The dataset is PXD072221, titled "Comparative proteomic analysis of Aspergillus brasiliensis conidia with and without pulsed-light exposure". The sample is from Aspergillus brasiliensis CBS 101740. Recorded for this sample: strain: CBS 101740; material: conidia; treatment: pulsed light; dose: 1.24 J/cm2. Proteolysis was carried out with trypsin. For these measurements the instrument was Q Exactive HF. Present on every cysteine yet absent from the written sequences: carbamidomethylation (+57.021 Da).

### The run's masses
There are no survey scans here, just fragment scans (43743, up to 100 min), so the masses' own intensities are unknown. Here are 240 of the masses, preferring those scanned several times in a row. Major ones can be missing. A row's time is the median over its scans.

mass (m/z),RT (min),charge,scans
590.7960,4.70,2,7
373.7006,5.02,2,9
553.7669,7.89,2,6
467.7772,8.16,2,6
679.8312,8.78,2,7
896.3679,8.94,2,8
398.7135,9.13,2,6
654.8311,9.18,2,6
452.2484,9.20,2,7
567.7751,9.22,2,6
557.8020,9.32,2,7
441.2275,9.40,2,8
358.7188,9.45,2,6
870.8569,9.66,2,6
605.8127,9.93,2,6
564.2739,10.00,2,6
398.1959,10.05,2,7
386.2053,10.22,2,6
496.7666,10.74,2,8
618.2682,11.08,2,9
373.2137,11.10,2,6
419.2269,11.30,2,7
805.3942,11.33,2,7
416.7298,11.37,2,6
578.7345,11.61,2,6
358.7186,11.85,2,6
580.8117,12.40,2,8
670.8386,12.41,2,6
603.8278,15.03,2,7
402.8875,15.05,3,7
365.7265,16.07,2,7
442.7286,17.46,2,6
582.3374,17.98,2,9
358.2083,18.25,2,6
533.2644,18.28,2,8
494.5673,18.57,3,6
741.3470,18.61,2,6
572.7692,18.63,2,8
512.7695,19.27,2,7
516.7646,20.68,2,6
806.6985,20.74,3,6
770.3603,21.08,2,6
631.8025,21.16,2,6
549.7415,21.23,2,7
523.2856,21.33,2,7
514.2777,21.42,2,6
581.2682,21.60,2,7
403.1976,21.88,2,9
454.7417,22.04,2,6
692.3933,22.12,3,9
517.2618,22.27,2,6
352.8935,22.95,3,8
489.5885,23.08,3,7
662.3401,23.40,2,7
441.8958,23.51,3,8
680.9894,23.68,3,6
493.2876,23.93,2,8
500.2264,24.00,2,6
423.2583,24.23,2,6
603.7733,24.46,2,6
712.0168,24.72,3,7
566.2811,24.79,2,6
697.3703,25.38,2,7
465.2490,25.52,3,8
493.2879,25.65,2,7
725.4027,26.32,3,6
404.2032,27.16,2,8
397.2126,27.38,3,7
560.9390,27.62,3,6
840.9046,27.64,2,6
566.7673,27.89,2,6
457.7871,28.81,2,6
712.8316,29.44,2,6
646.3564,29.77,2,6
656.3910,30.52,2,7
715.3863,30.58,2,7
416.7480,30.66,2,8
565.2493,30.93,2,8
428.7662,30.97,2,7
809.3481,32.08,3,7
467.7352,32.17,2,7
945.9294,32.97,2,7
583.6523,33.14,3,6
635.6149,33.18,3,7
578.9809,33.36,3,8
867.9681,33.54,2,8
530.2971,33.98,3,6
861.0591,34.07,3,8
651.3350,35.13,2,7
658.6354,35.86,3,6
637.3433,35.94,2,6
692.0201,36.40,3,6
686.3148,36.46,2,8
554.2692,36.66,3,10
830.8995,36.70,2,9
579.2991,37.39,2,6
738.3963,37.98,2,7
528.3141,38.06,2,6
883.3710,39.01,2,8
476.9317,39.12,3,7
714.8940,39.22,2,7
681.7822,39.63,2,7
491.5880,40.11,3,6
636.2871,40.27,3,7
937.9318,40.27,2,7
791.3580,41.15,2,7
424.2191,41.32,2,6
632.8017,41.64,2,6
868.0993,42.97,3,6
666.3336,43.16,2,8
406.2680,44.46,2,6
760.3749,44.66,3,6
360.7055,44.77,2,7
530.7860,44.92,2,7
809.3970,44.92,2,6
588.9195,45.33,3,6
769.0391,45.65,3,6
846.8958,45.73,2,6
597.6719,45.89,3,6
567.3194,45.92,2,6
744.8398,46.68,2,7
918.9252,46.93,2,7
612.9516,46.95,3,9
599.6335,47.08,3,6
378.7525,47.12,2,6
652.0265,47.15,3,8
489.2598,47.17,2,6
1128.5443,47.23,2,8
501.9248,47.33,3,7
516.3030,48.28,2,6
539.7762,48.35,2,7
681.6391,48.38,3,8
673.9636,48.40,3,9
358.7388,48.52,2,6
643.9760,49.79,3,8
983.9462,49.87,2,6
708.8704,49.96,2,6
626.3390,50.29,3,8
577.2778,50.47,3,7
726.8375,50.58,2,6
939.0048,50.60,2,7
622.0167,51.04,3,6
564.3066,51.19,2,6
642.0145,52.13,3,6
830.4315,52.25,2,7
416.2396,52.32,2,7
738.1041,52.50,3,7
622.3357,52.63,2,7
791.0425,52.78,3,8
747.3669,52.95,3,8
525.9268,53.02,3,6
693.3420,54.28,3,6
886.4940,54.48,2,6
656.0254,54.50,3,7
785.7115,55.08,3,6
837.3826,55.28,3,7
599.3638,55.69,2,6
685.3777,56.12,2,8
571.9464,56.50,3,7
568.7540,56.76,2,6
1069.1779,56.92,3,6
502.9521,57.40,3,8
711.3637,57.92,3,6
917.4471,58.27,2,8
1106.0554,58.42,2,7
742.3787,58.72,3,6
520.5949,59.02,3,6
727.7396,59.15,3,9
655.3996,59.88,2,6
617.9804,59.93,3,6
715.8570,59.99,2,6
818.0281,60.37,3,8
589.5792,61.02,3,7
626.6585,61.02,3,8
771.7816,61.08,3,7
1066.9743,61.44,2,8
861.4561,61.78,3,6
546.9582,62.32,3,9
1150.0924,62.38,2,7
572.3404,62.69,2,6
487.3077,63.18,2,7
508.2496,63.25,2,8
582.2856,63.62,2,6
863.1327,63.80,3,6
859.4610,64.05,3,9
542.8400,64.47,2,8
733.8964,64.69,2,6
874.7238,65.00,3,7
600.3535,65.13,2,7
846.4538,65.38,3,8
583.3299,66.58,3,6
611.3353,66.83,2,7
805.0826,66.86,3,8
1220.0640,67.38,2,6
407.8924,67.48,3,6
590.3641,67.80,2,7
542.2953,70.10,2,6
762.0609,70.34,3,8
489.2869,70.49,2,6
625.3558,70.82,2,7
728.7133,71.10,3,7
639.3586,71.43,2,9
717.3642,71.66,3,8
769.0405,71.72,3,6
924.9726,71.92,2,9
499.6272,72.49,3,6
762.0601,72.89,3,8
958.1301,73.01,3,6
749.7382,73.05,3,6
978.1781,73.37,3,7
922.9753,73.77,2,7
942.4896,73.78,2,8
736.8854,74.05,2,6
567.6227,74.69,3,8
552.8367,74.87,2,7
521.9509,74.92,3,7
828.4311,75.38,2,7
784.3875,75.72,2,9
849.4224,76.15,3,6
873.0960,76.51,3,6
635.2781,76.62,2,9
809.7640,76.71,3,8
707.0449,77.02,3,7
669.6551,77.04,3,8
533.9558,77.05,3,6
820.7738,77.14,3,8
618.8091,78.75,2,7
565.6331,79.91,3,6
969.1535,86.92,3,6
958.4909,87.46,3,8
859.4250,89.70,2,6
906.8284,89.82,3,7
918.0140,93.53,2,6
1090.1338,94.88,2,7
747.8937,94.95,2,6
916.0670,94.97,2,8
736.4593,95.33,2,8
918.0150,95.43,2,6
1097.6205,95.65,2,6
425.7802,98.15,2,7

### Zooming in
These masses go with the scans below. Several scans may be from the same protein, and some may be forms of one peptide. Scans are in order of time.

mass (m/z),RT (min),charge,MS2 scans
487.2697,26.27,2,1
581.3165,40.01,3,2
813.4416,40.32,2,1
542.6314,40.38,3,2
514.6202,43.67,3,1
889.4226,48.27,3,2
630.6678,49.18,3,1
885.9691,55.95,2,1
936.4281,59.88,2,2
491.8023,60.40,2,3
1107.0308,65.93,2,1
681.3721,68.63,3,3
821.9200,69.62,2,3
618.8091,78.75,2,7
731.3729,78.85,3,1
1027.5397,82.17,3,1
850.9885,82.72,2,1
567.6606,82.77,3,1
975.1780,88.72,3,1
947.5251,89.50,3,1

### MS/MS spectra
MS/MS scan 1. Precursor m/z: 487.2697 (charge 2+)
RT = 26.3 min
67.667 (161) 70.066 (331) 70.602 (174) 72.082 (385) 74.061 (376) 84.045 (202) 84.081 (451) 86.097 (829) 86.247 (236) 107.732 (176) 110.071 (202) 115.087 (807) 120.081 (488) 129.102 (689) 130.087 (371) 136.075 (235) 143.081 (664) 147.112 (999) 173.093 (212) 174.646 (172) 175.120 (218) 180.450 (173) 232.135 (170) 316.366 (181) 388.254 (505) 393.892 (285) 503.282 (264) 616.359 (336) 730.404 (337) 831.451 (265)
Proposed sequence: AATNLDGLAK
Chance of being right: 0.99
Protein: protein disulfide-isomerase (ASPBRDRAFT_205051, A0A1L9UTU0)
Peak labels: y1 147.11, y4 388.25, y5 503.28, y6 616.36, y7 730.40, y8 831.45, b2 143.08, y1-H2O 129.10, y1-NH3 130.09, a2 115.09, int AT 173.09, imm(T) 74.06, imm(K-NH3) 84.08, imm(L/I) 86.10

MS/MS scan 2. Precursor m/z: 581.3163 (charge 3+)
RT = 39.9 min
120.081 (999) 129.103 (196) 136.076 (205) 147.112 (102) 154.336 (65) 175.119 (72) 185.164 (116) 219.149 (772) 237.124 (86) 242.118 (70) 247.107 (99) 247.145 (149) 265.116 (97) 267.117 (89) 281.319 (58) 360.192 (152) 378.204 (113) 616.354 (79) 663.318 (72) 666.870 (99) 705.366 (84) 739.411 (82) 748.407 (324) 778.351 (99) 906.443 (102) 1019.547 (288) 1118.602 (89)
Proposed sequence: FVYTLVLKDSDKADK
Chance of being right: 0.99
Protein: Ribosomal protein L38e (ASPBRDRAFT_107672, A0A1L9UI33)
Peak labels: y1 147.11, y6 663.32, y7 778.35, y8 906.44, y9 1019.55, y10 1118.60, y11 2+ 616.35, y12 2+ 666.87, y13 2+ 748.41, b2 247.15, y1-H2O 129.10, y13-H2O 2+ 739.41, a2 219.15, int YT-CO 237.12, int YT-H2O 247.11, int YT 265.12, int YTL-H2O 360.19, int YTL 378.20, imm(F) 120.08, imm(Y) 136.08

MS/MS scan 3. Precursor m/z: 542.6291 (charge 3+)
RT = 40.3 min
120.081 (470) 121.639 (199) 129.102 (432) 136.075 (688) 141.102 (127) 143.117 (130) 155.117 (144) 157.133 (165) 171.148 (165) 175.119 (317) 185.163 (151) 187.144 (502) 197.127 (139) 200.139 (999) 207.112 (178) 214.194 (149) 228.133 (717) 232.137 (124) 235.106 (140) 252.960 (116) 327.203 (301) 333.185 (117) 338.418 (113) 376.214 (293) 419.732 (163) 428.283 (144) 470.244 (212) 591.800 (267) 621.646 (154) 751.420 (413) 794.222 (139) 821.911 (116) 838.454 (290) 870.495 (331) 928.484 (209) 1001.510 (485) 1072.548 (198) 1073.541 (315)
Proposed sequence: NIVVQAYSPLAHGTR
Chance of being right: 0.99
Protein: D-xylose reductase [NAD(P)H] (ASPBRDRAFT_45858, A0A1L9UCW6)
Peak labels: y1 175.12, y3 333.19, y4 470.24, y7 751.42, y7 2+ 376.21, y8 838.45, y8 2+ 419.73, y9 1001.51, y10 1072.55, b2 228.13, b3 327.20, y11-H2O 2+ 591.80, a2 200.14, int AY-CO 207.11, int AY 235.11, imm(Y) 136.08

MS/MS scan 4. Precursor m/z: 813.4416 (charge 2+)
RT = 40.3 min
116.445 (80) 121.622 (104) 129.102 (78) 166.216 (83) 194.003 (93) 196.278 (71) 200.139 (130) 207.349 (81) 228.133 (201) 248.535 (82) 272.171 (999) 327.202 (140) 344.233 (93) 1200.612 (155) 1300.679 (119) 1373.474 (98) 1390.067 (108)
Proposed sequence: NIVVQAYSPLAHGTR
Chance of being right: 0.60
Alternatives: other, 0.40
Protein: D-xylose reductase [NAD(P)H] (ASPBRDRAFT_45858, A0A1L9UCW6), if the peptide is right
Peak labels: y11 1200.61, b2 228.13, b3 327.20, a2 200.14

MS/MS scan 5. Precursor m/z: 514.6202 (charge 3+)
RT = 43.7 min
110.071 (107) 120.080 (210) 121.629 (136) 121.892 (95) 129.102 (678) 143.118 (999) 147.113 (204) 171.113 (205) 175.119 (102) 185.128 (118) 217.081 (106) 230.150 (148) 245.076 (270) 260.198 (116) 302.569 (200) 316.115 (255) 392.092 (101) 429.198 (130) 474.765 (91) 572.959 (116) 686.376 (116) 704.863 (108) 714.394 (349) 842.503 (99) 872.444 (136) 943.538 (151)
Proposed sequence: GIDEAITKPEVELK
Chance of being right: 0.90
Protein: Chorismate mutase (ASPBRDRAFT_113934, A0A1L9V063)
Peak labels: y1 147.11, y2 260.20, y6 714.39, y7 842.50, y8 943.54, y12 2+ 686.38, b2 171.11, y1-H2O 129.10, a2 143.12, int AI 185.13, int DE-CO 217.08, int TK 230.15, int DE 245.08, int DEA 316.12, int IDEA 429.20

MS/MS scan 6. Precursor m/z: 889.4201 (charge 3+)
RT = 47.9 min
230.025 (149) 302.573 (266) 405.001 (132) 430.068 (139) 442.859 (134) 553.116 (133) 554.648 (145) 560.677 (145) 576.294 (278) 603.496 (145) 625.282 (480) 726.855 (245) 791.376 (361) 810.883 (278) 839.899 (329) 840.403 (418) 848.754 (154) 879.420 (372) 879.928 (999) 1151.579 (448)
Proposed sequence: no peptide assigned

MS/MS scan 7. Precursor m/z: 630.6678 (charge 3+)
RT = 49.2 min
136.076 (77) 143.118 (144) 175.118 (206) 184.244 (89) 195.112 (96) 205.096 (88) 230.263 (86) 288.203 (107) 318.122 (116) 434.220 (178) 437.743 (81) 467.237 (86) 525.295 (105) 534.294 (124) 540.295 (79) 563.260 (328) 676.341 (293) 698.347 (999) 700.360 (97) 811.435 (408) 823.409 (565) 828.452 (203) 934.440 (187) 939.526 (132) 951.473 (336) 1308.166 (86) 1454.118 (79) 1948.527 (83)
Proposed sequence: PREISDIKQFIEVCR
Chance of being right: 0.99
Protein: Ribosomal protein L38e (ASPBRDRAFT_107672, A0A1L9UI33)
Peak labels: y1 175.12, y3 434.22, y4 563.26, y5 676.34, y6 823.41, y7 951.47, y8 2+ 540.30, b6 698.35, b7 811.44, b8 939.53, b9 2+ 534.29, y2-NH3 318.12, y7-NH3 934.44, y7-H2O 2+ 467.24, b9-H2O 2+ 525.30

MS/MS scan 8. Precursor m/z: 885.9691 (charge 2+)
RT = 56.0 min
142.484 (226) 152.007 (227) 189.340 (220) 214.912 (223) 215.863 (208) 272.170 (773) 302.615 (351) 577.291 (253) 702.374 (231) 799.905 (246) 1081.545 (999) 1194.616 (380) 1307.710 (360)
Proposed sequence: STGFALIYDSQEALKK
Chance of being right: 0.60
Alternatives: other, 0.40
Protein: 40S ribosomal protein S24 (ASPBRDRAFT_48888, A0A1L9U4J4), if the peptide is right
Peak labels: y9 1081.55, y10 1194.62, y11 1307.71, b6 577.29

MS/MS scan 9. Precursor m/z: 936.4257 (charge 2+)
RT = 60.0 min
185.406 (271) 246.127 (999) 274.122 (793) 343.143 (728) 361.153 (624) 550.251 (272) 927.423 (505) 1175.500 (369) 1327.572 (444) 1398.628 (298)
Proposed sequence: CLSLAGDDLTFEQM[+15.9949]QK
Chance of being right: 0.90
Protein: NmrA-like domain-containing protein (ASPBRDRAFT_36380, A0A1L9UZN0)
Peak labels: y7 927.42, y11 1327.57, y12 1398.63, b2 274.12, b3 361.15, b3-H2O 343.14, a2 246.13

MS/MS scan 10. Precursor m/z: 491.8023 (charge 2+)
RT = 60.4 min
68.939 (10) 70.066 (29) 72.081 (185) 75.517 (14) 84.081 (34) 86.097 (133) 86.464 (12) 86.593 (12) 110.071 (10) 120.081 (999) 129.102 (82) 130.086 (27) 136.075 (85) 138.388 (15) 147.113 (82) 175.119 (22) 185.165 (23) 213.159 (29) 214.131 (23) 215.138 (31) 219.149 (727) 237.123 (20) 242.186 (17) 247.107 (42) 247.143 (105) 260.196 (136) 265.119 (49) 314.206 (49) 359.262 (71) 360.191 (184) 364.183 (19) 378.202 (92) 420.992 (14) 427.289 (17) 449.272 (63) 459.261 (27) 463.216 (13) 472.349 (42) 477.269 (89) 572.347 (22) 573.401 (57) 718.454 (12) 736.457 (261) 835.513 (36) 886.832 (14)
Relative to scan 2, the neutral mass is about 759.34 Da lighter. Recurring here: that scan's b2 and y1. Shifted by that mass: scan 2's y10 to 359.26 (y3 here).
Proposed sequence: FVYTLVLK
Chance of being right: 0.99
Protein: Ribosomal protein L38e (ASPBRDRAFT_107672, A0A1L9UI33)
Peak labels: y1 147.11, y2 260.20, y3 359.26, y4 472.35, y5 573.40, y6 736.46, b2 247.14, y1-H2O 129.10, y1-NH3 130.09, y2-H2O 242.19, y6-H2O 718.45, a2 219.15, int LV-CO 185.17, int LV 213.16, int TL 215.14, int YT-CO 237.12, int YT-H2O 247.11, int YT 265.12, int TLV 314.21, int YTL-H2O 360.19, int VYT 364.18, int YTL 378.20, int TLVL 427.29, int VYTL 477.27, imm(V) 72.08, imm(K-NH3) 84.08, imm(L/I) 86.10, imm(F) 120.08, imm(Y) 136.08

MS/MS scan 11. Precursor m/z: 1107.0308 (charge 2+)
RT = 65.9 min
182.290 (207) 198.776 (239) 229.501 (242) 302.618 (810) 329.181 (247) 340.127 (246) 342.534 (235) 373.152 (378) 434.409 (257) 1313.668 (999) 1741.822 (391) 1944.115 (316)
Proposed sequence: DAWVAGGAGDPNSGSAALNEVVR
Chance of being right: 0.60
Alternatives: other, 0.40
Protein: Peptidase M28 domain-containing protein (ASPBRDRAFT_44760, A0A1L9UFV9), if the peptide is right
Peak labels: y13 1313.67, y19 1741.82, b3 373.15

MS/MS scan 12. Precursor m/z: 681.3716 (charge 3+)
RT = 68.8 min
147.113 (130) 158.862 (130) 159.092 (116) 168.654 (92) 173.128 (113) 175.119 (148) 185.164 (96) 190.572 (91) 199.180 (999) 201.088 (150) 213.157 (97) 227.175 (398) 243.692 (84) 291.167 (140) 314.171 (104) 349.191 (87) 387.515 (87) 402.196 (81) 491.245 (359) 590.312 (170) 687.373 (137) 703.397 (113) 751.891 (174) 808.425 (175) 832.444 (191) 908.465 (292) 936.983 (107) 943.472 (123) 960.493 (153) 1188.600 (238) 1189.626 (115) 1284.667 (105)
Proposed sequence: LIAELEGKDIQELVAEGSK
Chance of being right: 0.99
Protein: 60S acidic ribosomal protein P2 (ASPBRDRAFT_43225, A0A1L9UJI5)
Peak labels: y1 147.11, y3 291.17, y5 491.25, y6 590.31, y7 703.40, y8 832.44, y9 960.49, y11 1188.60, y13 2+ 687.37, y14 2+ 751.89, y15 2+ 808.43, y17 2+ 908.47, b2 227.18, y4-H2O 402.20, y9-NH3 943.47, a2 199.18, int AE 201.09, int IAE 314.17

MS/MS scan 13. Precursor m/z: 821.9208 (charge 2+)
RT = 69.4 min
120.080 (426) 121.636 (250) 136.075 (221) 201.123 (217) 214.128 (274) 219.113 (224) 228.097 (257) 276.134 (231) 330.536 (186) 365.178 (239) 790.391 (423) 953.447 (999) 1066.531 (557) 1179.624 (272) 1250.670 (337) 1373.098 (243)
Proposed sequence: STGFALIYDSQEALK
Chance of being right: 0.90
Protein: 40S ribosomal protein S24 (ASPBRDRAFT_48888, A0A1L9U4J4)
Peak labels: y7 790.39, y8 953.45, y9 1066.53, y10 1179.62, y11 1250.67, b3-H2O 228.10, int FA 219.11, int GFA 276.13, imm(F) 120.08, imm(Y) 136.08

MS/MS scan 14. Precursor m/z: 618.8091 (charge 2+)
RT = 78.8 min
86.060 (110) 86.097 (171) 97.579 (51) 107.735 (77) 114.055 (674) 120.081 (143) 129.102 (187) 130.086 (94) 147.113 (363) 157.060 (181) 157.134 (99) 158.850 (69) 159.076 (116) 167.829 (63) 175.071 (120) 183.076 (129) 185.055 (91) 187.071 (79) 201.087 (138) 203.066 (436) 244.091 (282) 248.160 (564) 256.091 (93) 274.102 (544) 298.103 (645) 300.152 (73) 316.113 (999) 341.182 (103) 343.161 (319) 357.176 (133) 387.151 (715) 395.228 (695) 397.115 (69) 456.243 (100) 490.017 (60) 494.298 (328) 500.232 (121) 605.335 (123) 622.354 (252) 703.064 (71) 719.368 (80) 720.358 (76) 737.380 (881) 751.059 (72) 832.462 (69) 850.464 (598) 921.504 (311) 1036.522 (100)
Proposed sequence: AEDIDVVFNSK
Chance of being right: 0.90
Protein: Uncharacterized protein (ASPBRDRAFT_55700, A0A1L9UHD3)
Peak labels: y1 147.11, y8 921.50, y9 1036.52, b2 201.09, b3 316.11, y1-H2O 129.10, y1-NH3 130.09, b2-H2O 183.08, b3-H2O 298.10, imm(L/I) 86.10, imm(F) 120.08

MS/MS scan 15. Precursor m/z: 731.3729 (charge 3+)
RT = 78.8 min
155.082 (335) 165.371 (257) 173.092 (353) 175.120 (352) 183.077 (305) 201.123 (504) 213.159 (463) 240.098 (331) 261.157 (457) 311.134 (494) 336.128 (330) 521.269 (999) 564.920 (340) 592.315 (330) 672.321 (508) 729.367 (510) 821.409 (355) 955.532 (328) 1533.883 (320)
Proposed sequence: EAQQEYFDLILLHAPYGGK
Chance of being right: 0.90
Protein: D-xylose reductase [NAD(P)H] (ASPBRDRAFT_45858, A0A1L9UCW6)
Peak labels: y3 261.16, y5 521.27, y6 592.32, y7 729.37, y9 955.53, b2-H2O 183.08, b3-H2O 311.13, a2 173.09

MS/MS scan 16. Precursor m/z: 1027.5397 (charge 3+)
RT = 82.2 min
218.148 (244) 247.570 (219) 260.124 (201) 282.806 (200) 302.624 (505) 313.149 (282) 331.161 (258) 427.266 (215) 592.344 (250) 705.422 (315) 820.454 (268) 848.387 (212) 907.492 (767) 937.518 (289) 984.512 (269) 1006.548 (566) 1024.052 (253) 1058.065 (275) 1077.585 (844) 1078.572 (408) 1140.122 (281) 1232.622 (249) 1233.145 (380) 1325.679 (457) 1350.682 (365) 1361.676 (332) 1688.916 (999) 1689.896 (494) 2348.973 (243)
Proposed sequence: VSATAWDAYLQGKPLQCIAVSDIGVFAAK as its M+1 isotope
Chance of being right: 0.90
Protein: NmrA-like domain-containing protein (ASPBRDRAFT_36380, A0A1L9UZN0)
Peak labels: y2 218.15, y6 592.34, y7 705.42, y8 820.45, y9 907.49, y10 1006.55, y11 1077.59, y13 1350.68, y16 1688.92, y18 2+ 937.52, y20 2+ 1058.07, y23 2+ 1232.62, y24 2+ 1325.68, int SAT 260.12, int SATA 331.16, int LQGK 427.27

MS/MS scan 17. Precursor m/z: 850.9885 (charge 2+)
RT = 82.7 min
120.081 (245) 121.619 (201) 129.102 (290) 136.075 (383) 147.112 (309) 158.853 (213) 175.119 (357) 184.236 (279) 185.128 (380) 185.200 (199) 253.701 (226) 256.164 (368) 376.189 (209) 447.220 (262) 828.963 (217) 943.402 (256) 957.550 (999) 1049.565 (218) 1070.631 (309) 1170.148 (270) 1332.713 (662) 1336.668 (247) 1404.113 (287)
Proposed sequence: ALAIDFLGSIQVAQVR
Chance of being right: 0.90
Protein: protein disulfide-isomerase (ASPBRDRAFT_205051, A0A1L9UTU0)
Peak labels: y1 175.12, y9 957.55, y10 1070.63, y12 1332.71, b2 185.13, b3 256.16, int IDF 376.19, int AIDF 447.22, imm(F) 120.08

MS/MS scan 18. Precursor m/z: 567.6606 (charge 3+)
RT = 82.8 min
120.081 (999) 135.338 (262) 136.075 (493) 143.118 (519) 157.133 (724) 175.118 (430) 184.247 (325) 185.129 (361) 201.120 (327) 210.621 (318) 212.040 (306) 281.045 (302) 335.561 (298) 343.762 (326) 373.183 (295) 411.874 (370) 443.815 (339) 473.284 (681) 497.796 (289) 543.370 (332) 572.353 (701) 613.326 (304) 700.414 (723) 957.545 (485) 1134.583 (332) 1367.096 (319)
Same neutral mass as scan 17, at another charge and at about the same time. Recurring here: that scan's b2, y1 and y9.
Proposed sequence: ALAIDFLGSIQVAQVR
Chance of being right: 0.90
Protein: protein disulfide-isomerase (ASPBRDRAFT_205051, A0A1L9UTU0)
Peak labels: y1 175.12, y4 473.28, y5 572.35, y6 700.41, y9 957.55, b2 185.13, a2 157.13, imm(F) 120.08

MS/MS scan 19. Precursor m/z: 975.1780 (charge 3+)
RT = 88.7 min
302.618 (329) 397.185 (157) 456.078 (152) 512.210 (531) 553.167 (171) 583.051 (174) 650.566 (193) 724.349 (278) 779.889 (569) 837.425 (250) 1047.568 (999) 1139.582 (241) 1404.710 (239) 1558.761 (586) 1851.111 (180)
Proposed sequence: FGITEFPTFVLLPGGGQDPIIYDGELK
Chance of being right: 0.60
Alternatives: other, 0.40
Protein: protein disulfide-isomerase (ASPBRDRAFT_205051, A0A1L9UTU0), if the peptide is right
Peak labels: y6 724.35, y7 837.43, y9 1047.57, y13 1404.71, y15 1558.76, y15 2+ 779.89, b10 1139.58, int PGGGQD 512.21

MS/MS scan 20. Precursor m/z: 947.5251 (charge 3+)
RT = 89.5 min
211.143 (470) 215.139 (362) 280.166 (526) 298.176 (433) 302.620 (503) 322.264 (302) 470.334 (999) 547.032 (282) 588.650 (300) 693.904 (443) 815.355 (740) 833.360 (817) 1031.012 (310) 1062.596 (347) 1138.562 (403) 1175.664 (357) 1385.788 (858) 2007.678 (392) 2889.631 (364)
Proposed sequence: QDPYESIPLIPSLPISYQEVVPLLK as its M+2 isotope
Chance of being right: 0.60
Alternatives: other, 0.40
Protein: Peptidase M28 domain-containing protein (ASPBRDRAFT_44760, A0A1L9UFV9), if the peptide is right
Peak labels: y4 470.33, y10 1175.66, y12 1385.79, b7 833.36, b7-H2O 815.36, b10-H2O 1138.56, int IP 211.14, int SIP-H2O 280.17, int SIP 298.18

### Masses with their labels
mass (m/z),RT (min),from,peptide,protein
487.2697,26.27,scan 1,AATNLDGLAK,protein disulfide-isomerase (A0A1L9UTU0)
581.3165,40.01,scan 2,FVYTLVLKDSDKADK,Ribosomal protein L38e (A0A1L9UI33)
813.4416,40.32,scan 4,NIVVQAYSPLAHGTR (uncertain),"D-xylose reductase [NAD(P)H] (A0A1L9UCW6), if the peptide is right"
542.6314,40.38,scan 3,NIVVQAYSPLAHGTR,D-xylose reductase [NAD(P)H] (A0A1L9UCW6)
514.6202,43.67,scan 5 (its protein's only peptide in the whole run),GIDEAITKPEVELK,Chorismate mutase (A0A1L9V063) (rests on one peptide)
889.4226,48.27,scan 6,unassigned,-
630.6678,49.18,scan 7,PREISDIKQFIEVCR,Ribosomal protein L38e (A0A1L9UI33)
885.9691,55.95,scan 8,STGFALIYDSQEALKK (uncertain),"40S ribosomal protein S24 (A0A1L9U4J4), if the peptide is right"
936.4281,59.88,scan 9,CLSLAGDDLTFEQM[+15.9949]QK,NmrA-like domain-containing protein (A0A1L9UZN0)
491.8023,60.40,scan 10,FVYTLVLK,Ribosomal protein L38e (A0A1L9UI33)
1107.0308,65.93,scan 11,DAWVAGGAGDPNSGSAALNEVVR (uncertain),"Peptidase M28 domain-containing protein (A0A1L9UFV9), if the peptide is right"
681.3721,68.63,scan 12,LIAELEGKDIQELVAEGSK,60S acidic ribosomal protein P2 (A0A1L9UJI5)
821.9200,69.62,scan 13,STGFALIYDSQEALK,40S ribosomal protein S24 (A0A1L9U4J4)
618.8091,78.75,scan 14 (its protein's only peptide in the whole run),AEDIDVVFNSK,Uncharacterized protein (A0A1L9UHD3) (rests on one peptide)
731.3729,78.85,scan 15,EAQQEYFDLILLHAPYGGK,D-xylose reductase [NAD(P)H] (A0A1L9UCW6)
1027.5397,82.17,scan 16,VSATAWDAYLQGKPLQCIAVSDIGVFAAK as its M+1 isotope,NmrA-like domain-containing protein (A0A1L9UZN0)
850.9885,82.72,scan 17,ALAIDFLGSIQVAQVR,protein disulfide-isomerase (A0A1L9UTU0)
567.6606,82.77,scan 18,ALAIDFLGSIQVAQVR,protein disulfide-isomerase (A0A1L9UTU0)
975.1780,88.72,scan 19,FGITEFPTFVLLPGGGQDPIIYDGELK (uncertain),"protein disulfide-isomerase (A0A1L9UTU0), if the peptide is right"
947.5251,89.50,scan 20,QDPYESIPLIPSLPISYQEVVPLLK as its M+2 isotope (uncertain),"Peptidase M28 domain-containing protein (A0A1L9UFV9), if the peptide is right"

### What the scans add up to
- Scans 1, 17 and 18: 2 peptides of protein disulfide-isomerase (ASPBRDRAFT_205051, A0A1L9UTU0). These scans cover residues 73-82 and 182-197 of its 472 residues. Scan 19 may belong here too.
- Scans 2, 7 and 10: 3 peptides of Ribosomal protein L38e (ASPBRDRAFT_107672, A0A1L9UI33). These scans cover residues 2-16 and 43-57 of its 75 residues.
- Scans 3 and 15: 2 peptides of D-xylose reductase [NAD(P)H] (ASPBRDRAFT_45858, A0A1L9UCW6). These scans cover residues 101-119 and 190-204 of its 282 residues. Scan 4 may belong here too.
- Scans 9 and 16: 2 peptides of NmrA-like domain-containing protein (ASPBRDRAFT_36380, A0A1L9UZN0). These scans cover residues 92-120 and 132-147 of its 217 residues.